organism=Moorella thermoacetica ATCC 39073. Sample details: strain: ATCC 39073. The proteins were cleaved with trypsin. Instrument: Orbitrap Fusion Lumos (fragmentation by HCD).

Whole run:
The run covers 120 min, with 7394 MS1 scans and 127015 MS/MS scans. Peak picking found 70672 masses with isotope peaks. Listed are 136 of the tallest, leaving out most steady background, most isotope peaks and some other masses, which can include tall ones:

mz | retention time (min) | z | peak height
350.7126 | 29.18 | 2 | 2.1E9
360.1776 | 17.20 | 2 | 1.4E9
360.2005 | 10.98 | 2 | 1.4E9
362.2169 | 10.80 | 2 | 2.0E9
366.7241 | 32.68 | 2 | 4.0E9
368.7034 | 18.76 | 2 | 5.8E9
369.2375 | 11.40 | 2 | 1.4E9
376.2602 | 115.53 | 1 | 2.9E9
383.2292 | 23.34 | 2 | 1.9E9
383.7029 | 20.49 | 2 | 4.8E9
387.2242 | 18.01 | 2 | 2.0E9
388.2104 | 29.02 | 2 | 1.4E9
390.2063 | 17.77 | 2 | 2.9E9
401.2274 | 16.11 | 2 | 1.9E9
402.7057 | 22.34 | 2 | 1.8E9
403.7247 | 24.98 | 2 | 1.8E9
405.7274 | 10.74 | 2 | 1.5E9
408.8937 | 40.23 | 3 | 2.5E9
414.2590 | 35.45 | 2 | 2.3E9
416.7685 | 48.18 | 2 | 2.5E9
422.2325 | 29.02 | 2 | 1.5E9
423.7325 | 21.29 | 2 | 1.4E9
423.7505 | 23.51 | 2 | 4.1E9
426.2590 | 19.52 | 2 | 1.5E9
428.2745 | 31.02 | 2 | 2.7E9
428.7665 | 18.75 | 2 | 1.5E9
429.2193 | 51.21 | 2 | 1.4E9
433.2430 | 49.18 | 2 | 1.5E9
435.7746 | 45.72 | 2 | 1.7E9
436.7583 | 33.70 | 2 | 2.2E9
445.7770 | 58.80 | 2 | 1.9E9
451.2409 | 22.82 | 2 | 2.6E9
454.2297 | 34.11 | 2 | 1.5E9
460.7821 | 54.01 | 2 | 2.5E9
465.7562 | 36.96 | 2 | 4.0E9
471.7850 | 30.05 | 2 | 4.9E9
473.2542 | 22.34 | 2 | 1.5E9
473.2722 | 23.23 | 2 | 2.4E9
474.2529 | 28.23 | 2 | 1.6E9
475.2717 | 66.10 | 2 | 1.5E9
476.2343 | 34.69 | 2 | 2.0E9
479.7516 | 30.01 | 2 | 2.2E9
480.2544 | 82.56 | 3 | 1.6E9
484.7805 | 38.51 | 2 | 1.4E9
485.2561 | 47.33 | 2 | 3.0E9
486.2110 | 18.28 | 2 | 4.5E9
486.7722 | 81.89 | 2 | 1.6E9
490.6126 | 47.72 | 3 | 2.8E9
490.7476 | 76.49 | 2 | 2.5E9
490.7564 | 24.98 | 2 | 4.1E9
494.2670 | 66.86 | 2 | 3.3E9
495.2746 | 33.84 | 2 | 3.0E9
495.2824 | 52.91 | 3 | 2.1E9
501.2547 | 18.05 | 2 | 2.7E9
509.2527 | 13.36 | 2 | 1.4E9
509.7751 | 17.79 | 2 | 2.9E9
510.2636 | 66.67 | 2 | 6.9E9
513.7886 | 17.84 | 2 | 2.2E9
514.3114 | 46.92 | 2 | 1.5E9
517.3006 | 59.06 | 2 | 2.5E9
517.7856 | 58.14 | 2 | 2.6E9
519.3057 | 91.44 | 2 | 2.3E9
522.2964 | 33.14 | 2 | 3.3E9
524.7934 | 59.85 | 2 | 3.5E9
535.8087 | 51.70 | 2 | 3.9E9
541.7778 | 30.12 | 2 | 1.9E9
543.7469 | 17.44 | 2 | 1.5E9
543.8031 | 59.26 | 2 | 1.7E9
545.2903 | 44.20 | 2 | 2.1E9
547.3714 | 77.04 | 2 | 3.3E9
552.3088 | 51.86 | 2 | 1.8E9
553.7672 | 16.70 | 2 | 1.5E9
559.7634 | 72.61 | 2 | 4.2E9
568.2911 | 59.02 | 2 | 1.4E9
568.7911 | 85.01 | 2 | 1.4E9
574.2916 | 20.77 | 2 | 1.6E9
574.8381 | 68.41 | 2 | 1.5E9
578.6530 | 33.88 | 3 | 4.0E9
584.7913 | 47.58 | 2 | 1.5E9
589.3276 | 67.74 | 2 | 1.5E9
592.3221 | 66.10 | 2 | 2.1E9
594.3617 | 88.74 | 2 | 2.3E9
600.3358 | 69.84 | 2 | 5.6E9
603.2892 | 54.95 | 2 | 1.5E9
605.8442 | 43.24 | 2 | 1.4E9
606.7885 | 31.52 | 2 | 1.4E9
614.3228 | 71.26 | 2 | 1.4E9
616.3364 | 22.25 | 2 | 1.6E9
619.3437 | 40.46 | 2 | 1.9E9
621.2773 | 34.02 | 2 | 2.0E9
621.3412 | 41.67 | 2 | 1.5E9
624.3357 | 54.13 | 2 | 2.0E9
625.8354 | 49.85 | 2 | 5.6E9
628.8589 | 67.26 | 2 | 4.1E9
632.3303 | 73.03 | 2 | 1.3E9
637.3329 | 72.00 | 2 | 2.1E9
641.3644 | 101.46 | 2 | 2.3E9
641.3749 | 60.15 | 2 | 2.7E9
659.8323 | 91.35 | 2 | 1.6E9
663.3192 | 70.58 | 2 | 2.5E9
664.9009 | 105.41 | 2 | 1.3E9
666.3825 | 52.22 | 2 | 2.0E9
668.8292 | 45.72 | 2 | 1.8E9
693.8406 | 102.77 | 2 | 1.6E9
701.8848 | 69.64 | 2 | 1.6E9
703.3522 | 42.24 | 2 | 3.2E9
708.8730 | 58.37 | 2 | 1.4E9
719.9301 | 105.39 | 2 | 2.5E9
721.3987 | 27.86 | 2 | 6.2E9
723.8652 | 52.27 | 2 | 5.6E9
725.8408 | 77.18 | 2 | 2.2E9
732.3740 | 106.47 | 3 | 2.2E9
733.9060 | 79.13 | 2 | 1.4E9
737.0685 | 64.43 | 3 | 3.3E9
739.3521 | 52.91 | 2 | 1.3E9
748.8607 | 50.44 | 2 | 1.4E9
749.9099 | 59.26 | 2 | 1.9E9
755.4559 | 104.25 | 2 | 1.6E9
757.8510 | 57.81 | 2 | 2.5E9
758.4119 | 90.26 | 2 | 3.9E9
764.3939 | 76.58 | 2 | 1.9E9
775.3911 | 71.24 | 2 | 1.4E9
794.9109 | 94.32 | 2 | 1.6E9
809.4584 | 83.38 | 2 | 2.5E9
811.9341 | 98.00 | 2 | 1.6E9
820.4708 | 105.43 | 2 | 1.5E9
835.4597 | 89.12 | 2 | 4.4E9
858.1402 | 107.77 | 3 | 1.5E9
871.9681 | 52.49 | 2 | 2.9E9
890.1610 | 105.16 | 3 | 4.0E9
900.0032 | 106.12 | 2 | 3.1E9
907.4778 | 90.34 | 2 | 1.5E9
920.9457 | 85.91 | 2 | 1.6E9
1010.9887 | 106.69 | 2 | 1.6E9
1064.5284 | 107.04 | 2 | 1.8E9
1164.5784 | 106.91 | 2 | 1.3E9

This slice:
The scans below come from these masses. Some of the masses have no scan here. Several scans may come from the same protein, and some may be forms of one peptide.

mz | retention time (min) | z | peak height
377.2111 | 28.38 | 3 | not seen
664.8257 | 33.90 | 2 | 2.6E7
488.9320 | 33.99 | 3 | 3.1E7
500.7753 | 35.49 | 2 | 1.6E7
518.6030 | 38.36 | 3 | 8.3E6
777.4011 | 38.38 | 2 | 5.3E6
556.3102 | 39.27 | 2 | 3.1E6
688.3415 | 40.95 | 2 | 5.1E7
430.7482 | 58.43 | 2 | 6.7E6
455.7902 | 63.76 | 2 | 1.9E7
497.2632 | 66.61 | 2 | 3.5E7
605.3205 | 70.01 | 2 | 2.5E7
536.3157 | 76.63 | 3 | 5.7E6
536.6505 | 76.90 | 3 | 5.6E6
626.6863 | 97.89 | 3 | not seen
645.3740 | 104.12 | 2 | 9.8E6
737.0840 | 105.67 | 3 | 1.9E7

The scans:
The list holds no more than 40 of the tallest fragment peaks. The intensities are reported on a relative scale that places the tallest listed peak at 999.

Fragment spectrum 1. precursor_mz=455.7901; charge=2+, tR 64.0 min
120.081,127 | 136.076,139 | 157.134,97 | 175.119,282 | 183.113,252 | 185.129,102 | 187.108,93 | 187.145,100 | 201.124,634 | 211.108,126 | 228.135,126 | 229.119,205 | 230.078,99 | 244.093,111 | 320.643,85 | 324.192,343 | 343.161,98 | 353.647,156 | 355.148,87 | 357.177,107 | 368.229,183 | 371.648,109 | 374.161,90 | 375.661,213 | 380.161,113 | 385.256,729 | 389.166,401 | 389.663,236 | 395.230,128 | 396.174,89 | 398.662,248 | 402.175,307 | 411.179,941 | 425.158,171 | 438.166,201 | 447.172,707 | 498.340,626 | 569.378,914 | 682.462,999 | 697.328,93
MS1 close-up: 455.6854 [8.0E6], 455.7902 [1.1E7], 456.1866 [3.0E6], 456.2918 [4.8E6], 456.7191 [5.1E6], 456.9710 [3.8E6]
Top hit: EVLALPLR
Confidence in the match: 99%
Fragment matches:
internal-LA-CO 157.134
y1 175.119
internal-LA 185.129
a2 201.124
b2-H2O 211.108
b2 229.119
b3-H2O 324.192
y3-NH3 368.229
y3 385.256
b4-H2O 395.230
y4 498.340
y5 569.378
y6 682.462

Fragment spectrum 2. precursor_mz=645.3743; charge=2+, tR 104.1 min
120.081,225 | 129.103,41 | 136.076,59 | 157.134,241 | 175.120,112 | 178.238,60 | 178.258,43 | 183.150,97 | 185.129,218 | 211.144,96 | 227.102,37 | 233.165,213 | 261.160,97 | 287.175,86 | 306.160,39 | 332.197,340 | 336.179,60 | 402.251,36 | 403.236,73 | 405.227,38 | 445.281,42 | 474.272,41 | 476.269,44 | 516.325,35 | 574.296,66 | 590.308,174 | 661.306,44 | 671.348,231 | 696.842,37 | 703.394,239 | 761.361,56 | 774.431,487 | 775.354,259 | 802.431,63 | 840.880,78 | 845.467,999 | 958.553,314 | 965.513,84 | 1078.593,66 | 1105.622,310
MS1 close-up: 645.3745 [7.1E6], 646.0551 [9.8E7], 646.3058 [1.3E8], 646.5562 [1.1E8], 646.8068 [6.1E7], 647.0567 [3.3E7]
Top hit: AIFIAALNAVMR
Confidence in the match: 99%
Fragment matches:
Imm-F 120.081
a2 157.134
y1 175.120
b2 185.129
internal-IF-CO 233.165
internal-IF 261.160
y2 306.160
b3 332.197
internal-FIAA 403.236
y3 405.227
b4 445.281
y4 476.269
y5 590.308
y6 703.394
y7 774.431
y8 845.467
y9 958.553
y10 1105.622

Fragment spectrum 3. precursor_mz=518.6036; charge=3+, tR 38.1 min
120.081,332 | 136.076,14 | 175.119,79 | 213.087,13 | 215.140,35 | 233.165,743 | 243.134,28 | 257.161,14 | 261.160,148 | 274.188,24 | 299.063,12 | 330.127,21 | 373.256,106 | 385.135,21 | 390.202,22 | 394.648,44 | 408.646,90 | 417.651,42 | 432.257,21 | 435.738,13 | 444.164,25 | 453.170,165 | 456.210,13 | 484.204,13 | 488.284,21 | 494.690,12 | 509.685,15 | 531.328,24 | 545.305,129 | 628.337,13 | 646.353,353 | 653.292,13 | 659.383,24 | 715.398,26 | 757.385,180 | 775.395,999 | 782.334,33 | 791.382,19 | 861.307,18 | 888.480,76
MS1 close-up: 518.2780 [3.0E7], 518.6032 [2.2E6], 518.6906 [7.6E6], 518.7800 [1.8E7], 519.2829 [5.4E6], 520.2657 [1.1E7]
Top hit: HLSGEEEIQVVSAR
Confidence in the match: 85%
Fragment matches:
y1 175.119
y5-H2O²⁺ 257.161
y4 432.257
y5 531.328
b6 653.292
y6 659.383
b7 782.334

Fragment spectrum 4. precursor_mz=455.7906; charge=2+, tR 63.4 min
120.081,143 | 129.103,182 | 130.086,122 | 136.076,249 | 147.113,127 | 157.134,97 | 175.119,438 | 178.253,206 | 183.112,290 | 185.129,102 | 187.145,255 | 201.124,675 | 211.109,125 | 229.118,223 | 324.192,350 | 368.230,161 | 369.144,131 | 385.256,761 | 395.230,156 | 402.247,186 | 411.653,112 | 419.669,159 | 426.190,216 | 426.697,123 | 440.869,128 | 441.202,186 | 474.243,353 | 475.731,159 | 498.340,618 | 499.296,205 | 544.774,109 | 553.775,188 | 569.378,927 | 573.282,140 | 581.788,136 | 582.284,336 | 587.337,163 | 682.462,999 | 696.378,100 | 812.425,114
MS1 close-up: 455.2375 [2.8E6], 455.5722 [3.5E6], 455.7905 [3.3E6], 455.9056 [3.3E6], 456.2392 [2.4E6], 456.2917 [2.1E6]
Same precursor as scan 1. Recurring here: that scan's b2, y1, y3, y4, y5 and y6.
Top hit: EVLALPLR
Confidence in the match: 99%
Fragment matches:
internal-LA-CO 157.134
y1 175.119
internal-LA 185.129
a2 201.124
b2-H2O 211.109
b2 229.118
b3-H2O 324.192
y3-NH3 368.230
y3 385.256
b4-H2O 395.230
y4 498.340
y5 569.378
y6 682.462

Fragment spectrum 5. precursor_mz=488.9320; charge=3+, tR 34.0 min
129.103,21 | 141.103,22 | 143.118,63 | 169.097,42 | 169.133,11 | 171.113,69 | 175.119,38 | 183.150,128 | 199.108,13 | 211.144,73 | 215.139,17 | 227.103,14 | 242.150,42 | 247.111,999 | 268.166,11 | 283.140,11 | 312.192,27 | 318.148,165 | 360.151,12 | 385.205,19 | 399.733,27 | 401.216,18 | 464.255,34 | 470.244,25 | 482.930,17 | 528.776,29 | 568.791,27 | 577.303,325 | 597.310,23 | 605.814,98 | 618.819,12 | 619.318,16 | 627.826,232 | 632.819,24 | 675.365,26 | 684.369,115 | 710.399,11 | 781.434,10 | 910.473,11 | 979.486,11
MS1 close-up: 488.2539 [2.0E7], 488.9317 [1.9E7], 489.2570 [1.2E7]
Top hit: PLTPEEAIGRPER
Confidence in the match: 99%
Fragment matches:
internal-IG-CO 143.118
internal-IG 171.113
y1 175.119
a2 183.150
internal-TP 199.108
b2 211.144
internal-LT 215.139
internal-PE 227.103
internal-AIG 242.150
b3 312.192
y10³⁺ 385.205
y7²⁺ 399.733
y3 401.216
y8²⁺ 464.255
prec-H2O³⁺ 482.930
y9²⁺ 528.776
y10-NH3²⁺ 568.791
y10²⁺ 577.303
y5-NH3 597.310
y11-H2O²⁺ 618.819
y11-NH3²⁺ 619.318
y11²⁺ 627.826
y12-H2O²⁺ 675.365
y12²⁺ 684.369
y6-NH3 710.399
y7-NH3 781.434
y8-NH3 910.473

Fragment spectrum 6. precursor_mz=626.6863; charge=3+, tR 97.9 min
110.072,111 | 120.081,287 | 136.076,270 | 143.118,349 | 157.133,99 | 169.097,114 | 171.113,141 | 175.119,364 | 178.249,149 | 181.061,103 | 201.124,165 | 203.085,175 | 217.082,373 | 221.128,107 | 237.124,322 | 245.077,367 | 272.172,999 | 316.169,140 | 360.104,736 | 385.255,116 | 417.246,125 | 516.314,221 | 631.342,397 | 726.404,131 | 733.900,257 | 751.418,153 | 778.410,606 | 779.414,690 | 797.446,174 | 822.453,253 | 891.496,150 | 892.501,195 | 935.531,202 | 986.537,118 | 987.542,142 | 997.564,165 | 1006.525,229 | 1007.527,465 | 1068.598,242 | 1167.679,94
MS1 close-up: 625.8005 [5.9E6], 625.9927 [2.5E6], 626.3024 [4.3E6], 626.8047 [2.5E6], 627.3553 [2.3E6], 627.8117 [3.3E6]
Top hit: IGLQPAMVASLAGHFPIR
Confidence in the match: 99%
Fragment matches:
Imm-H 110.072
Imm-F 120.081
a2 143.118
b2 171.113
y1 175.119
y3 385.255
y6 726.404
y14²⁺ 733.900
y7 797.446
y9 997.564
y10 1068.598

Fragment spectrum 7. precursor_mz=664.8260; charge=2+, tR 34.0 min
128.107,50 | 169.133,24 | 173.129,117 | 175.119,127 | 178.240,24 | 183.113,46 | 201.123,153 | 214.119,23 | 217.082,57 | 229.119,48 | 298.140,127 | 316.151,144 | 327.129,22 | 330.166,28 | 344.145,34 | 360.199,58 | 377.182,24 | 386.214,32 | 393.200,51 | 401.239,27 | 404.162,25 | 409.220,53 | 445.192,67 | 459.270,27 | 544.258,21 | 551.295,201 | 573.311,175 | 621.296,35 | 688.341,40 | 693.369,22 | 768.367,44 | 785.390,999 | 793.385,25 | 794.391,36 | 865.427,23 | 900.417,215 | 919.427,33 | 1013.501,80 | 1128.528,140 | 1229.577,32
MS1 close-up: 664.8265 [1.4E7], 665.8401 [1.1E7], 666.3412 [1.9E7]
Top hit: VTDLDPDNVGQR
Confidence in the match: 99%
Fragment matches:
a2 173.129
y1 175.119
b2-H2O 183.113
b2 201.123
internal-NV 214.119
internal-TD 217.082
internal-DL 229.119
b3-H2O 298.140
b3 316.151
internal-PDN 327.129
internal-TDL 330.166
internal-DLD 344.145
y3 360.199
y7²⁺ 393.200
internal-TDLD 445.192
y4 459.270
b5 544.258
y5 573.311
y6 688.341
y7-NH3 768.367
y7 785.390
y8 900.417
y9 1013.501
y10 1128.528
y11 1229.577

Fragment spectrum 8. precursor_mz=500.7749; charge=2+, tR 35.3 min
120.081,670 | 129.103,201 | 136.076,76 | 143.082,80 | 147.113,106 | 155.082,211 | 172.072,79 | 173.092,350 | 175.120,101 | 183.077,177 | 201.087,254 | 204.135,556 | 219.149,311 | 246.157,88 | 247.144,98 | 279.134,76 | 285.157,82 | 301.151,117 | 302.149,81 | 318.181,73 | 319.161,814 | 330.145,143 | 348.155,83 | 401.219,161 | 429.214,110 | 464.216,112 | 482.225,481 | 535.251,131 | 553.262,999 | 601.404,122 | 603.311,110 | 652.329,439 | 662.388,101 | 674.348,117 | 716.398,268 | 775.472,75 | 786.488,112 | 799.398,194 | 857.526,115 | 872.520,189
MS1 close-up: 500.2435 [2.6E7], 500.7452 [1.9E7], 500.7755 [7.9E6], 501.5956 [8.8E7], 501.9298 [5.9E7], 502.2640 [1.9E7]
Top hit: NGIIIEDAR
Confidence in the match: 90%
Fragment matches:
b2 172.072
y1 175.120
y2 246.157
b3 285.157
y5 603.311
y6 716.398

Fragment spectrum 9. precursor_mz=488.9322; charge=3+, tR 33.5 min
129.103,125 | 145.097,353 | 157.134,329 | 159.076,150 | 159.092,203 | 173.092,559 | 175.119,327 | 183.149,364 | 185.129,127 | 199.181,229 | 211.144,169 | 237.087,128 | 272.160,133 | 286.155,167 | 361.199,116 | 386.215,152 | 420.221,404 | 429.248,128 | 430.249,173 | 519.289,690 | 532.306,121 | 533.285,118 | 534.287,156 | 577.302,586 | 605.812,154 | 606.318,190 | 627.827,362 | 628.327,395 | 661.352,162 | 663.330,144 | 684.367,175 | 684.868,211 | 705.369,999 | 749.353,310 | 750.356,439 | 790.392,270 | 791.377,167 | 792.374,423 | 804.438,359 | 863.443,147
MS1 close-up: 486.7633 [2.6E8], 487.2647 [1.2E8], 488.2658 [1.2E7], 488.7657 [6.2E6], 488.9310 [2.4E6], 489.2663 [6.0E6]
Same precursor as scan 5 and at about the same time. Shared peaks include scan 5's b2, y1, y10²⁺, y11²⁺ and y12²⁺.
Top hit: PLTPEEAIGRPER
Confidence in the match: 85%
Fragment matches:
y1 175.119
a2 183.149
b2 211.144
y10²⁺ 577.302
y11²⁺ 627.827
y11²⁺ isotope 628.327
y12²⁺ 684.367
y12²⁺ isotope 684.868

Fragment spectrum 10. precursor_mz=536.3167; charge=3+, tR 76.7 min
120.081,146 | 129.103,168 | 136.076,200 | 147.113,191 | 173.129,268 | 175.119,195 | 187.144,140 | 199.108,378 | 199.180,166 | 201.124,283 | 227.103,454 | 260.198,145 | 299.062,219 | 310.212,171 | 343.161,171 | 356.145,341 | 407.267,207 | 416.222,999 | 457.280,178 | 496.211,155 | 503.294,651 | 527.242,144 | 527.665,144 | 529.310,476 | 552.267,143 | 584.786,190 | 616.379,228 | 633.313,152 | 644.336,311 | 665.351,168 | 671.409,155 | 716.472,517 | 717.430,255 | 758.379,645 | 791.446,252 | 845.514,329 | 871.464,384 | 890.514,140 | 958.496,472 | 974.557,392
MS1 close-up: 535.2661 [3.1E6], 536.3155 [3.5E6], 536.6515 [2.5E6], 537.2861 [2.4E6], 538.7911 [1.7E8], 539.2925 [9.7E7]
Top hit: KPVVFYGVTISGIAR
Confidence in the match: 90%
Fragment matches:
Imm-F 120.081
Imm-Y 136.076
y1 175.119
b4-NH3 407.267
y5 503.294
y6 616.379
y7 717.430
b7 791.446
b8 890.514

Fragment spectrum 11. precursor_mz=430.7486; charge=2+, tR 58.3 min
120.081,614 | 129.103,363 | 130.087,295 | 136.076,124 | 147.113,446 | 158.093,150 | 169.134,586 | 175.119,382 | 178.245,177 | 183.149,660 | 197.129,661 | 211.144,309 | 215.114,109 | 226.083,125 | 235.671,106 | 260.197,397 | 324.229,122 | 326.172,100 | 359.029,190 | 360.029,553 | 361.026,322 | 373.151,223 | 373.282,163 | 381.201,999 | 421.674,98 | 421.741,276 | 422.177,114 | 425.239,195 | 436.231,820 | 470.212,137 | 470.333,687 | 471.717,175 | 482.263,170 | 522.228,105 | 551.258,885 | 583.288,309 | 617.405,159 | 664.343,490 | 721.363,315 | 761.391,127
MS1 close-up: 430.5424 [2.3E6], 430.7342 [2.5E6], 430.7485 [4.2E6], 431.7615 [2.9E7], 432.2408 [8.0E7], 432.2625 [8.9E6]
Top hit: QDFPLLK
Confidence in the match: 99%
Fragment matches:
Imm-F 120.081
y1-H2O 129.103
y1-NH3 130.087
y1 147.113
b2-H2O 226.083
y4²⁺ 235.671
y2 260.197
internal-PLL 324.229
b3-H2O 373.151
y3 373.282
prec-H2O²⁺ 421.741
y4 470.333
b5-H2O 583.288
y5 617.405

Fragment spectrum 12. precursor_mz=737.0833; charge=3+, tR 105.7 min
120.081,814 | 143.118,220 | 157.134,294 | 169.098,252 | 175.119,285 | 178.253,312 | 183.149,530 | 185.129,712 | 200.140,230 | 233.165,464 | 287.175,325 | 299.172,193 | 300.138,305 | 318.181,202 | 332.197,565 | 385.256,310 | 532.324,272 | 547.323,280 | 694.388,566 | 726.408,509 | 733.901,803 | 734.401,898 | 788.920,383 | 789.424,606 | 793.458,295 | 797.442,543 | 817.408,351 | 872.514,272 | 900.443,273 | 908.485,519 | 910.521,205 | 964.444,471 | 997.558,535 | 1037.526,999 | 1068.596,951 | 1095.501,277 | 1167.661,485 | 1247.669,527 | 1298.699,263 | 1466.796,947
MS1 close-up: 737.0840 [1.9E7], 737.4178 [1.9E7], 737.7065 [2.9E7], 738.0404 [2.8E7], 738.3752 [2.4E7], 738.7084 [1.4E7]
Compared with scan 6, this peptide measures about 331.19 Da heavier. The peaks in common include that scan's y1, y3, y6, y7, y9, y10 and y14²⁺.
Top hit: IAFIGLQPAMVASLAGHFPIR
Confidence in the match: 99%
Fragment matches:
Imm-F 120.081
a2 157.134
internal-PA 169.098
y1 175.119
b2 185.129
internal-GLQ 299.172
internal-PAM 300.138
internal-FIG 318.181
b3 332.197
y3 385.256
y4 532.324
y6 726.408
y14²⁺ 733.901
y14²⁺ isotope 734.401
y15-H2O²⁺ 788.920
y15-NH3²⁺ 789.424
y7 797.442
y8 910.521
y9 997.558
y10 1068.596
y11 1167.661
y12 1298.699
y14 1466.796
Looks chimeric with: DTDKPFLM[Oxidation]PIEDVFTITGR, 3+, precursor 737.71. Ions: y5 547.323, y6 694.388, y7 793.458, b7 817.408, y8 908.485, b8 964.444, y9 1037.526, y11 1247.669

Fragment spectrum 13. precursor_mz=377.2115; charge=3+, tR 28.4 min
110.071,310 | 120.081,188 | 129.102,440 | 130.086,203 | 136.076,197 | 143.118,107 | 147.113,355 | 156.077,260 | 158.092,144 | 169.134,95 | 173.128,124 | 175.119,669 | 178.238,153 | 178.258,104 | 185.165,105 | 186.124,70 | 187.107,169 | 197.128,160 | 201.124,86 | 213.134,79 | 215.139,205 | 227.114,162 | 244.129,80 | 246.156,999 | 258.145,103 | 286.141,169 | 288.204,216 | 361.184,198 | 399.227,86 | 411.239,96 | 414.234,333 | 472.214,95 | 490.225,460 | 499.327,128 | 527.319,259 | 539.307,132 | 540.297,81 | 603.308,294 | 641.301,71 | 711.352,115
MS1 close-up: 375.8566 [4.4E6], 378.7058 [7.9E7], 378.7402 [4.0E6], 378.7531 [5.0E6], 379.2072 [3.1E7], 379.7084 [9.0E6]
Relative to scan 8, the neutral mass is about 129.08 Da heavier. Recurring here: scan 8's y1, y2 and y5. Shifted by that mass: that scan's b3 to 414.234 (b4 here).
Top hit: KN[Deamidated]GIIIEDAR
Confidence in the match: 99%
Fragment matches:
y1-NH3 158.092
y1 175.119
b2 244.129
y2 246.156
internal-N[Deamidated]GI 286.141
y3 361.184
internal-N[Deamidated]GII 399.227
b4 414.234
y4-H2O 472.214
y4 490.225
a5 499.327
b5 527.319
y5 603.308

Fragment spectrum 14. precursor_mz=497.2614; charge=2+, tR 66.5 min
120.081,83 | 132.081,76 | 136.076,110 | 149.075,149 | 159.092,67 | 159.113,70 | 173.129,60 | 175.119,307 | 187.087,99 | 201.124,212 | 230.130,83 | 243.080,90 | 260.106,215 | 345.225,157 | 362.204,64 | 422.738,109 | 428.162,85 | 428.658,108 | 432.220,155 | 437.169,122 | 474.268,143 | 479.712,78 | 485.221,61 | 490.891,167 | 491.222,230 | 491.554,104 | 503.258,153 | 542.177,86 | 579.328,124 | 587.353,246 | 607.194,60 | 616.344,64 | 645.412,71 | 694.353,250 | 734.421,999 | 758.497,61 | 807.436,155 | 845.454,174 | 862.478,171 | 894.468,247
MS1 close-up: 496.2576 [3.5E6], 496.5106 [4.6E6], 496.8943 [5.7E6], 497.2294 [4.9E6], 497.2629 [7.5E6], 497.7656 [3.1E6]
Top hit: MQFLEGIR
Confidence in the match: 50%
Other possibilities: MQFIEGIR (prob. 50%)
The I/L forms fit the peaks equally well.
Fragment matches (best match):
Imm-F 120.081
y1 175.119
b2-NH3 243.080
b2 260.106
y3 345.225
y7-H2O²⁺ 422.738
y4 474.268
y5 587.353
y6 734.421
y7-NH3 845.454
y7 862.478

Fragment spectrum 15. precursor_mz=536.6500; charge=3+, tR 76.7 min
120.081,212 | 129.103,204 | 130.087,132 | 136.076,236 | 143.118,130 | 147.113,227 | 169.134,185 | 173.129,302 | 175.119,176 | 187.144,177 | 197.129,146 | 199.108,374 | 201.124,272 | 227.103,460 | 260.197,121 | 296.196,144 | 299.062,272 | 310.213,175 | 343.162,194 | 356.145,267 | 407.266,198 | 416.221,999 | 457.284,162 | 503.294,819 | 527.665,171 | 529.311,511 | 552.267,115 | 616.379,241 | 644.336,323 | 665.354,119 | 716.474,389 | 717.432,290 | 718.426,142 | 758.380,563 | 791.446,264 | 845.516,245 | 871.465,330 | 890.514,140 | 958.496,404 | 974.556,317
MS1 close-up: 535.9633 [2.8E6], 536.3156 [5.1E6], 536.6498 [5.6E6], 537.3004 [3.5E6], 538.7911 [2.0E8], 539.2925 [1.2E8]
Top hit: KPVVFYGVTISGIAR picked at isotope +1
Confidence in the match: 90%
Fragment matches:
Imm-F 120.081
Imm-Y 136.076
y1 175.119
internal-PVV 296.196
b4-NH3 407.266
y5 503.294
y6 616.379
y7 717.432
b7 791.446
b8 890.514

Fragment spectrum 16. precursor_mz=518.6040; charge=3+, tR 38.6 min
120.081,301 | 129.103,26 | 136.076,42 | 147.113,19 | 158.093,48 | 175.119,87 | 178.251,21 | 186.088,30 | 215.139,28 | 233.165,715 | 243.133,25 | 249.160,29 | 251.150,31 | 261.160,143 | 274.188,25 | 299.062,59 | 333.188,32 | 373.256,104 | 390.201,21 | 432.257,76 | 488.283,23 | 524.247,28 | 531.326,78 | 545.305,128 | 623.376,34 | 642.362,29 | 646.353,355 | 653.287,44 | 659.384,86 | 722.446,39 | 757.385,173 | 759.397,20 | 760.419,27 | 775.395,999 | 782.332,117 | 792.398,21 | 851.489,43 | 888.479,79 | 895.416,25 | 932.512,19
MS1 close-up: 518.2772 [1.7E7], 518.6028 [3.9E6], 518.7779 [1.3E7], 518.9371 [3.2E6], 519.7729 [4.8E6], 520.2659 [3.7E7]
Same precursor as scan 3 and at about the same time. Shared peaks include scan 3's b6, b7, y1, y4, y5 and y6.
Top hit: HLSGEEEIQVVSAR
Confidence in the match: 99%
Fragment matches:
y1-NH3 158.093
y1 175.119
b2 251.150
y3 333.188
y4 432.257
b5 524.247
y5 531.326
y6-NH3 642.362
b6 653.287
y6 659.384
b7 782.332
b8 895.416

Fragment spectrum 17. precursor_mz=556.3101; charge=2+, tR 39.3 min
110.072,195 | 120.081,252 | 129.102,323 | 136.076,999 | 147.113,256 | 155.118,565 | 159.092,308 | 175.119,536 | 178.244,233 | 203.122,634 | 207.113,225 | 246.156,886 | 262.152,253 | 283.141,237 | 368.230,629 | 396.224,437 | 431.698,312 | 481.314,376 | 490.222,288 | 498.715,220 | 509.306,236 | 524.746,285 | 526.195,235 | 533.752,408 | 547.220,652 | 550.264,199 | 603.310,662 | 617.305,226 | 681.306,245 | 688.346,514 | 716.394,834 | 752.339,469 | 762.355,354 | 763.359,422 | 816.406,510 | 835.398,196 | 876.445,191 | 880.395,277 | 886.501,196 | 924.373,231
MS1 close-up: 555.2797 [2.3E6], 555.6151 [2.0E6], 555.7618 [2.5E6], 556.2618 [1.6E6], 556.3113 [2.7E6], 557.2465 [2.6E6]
Against scan 13, this peptide measures about 18.01 Da lighter. The peaks in common include that scan's y1, y2, y4 and y5. Moved by the same mass: scan 13's b4 to 396.224, b5 to 509.306.
Top hit: KN[Ammonia-loss]GIIIEDAR
Confidence in the match: 70%
Fragment matches:
y1 175.119
y2 246.156
b3 283.141
a4 368.230
b4 396.224
a5 481.314
y4 490.222
b5 509.306
y5 603.310
y6 716.394
y8 886.501

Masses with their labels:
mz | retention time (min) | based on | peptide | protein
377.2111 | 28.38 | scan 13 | KN[Deamidated]GIIIEDAR | Putative heavy-metal chelation domain-containing protein (Q2RIJ0)
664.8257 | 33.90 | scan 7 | VTDLDPDNVGQR | Putative heavy-metal chelation domain-containing protein (Q2RIJ0)
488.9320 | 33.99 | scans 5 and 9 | PLTPEEAIGRPER | Putative heavy-metal chelation domain-containing protein (Q2RIJ0)
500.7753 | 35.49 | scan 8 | NGIIIEDAR | Putative heavy-metal chelation domain-containing protein (Q2RIJ0)
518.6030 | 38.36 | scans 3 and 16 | HLSGEEEIQVVSAR | Putative heavy-metal chelation domain-containing protein (Q2RIJ0)
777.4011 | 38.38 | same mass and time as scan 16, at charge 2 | HLSGEEEIQVVSAR | Putative heavy-metal chelation domain-containing protein (Q2RIJ0)
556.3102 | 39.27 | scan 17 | KN[Ammonia-loss]GIIIEDAR (uncertain) | Putative heavy-metal chelation domain-containing protein (Q2RIJ0), if the peptide is right
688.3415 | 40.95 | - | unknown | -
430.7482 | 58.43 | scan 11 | QDFPLLK | Putative heavy-metal chelation domain-containing protein (Q2RIJ0)
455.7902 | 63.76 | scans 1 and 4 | EVLALPLR | Putative heavy-metal chelation domain-containing protein (Q2RIJ0)
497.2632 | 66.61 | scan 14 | MQFLEGIR (I or L uncertain) | Putative heavy-metal chelation domain-containing protein (Q2RIJ0)
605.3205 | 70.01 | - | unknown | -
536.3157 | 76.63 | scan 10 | KPVVFYGVTISGIAR | Putative heavy-metal chelation domain-containing protein (Q2RIJ0)
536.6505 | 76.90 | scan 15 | KPVVFYGVTISGIAR picked at isotope +1 | Putative heavy-metal chelation domain-containing protein (Q2RIJ0)
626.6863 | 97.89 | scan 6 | IGLQPAMVASLAGHFPIR | Putative heavy-metal chelation domain-containing protein (Q2RIJ0)
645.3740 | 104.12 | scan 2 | AIFIAALNAVMR | Putative heavy-metal chelation domain-containing protein (Q2RIJ0)
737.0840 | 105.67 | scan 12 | IAFIGLQPAMVASLAGHFPIR | Putative heavy-metal chelation domain-containing protein (Q2RIJ0)

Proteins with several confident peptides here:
- Scans 1, 2, 3, 4, 5, 6, 7, 8, 9, 10, 11, 12, 13, 14, 15 and 16: 12 peptides of Putative heavy-metal chelation domain-containing protein (Moth_1438, Q2RIJ0). These scans cover residues 1-8, 19-52, 83-90, 96-107, 143-185 and 216-230 of its 242 residues. Scan 17 may belong here too.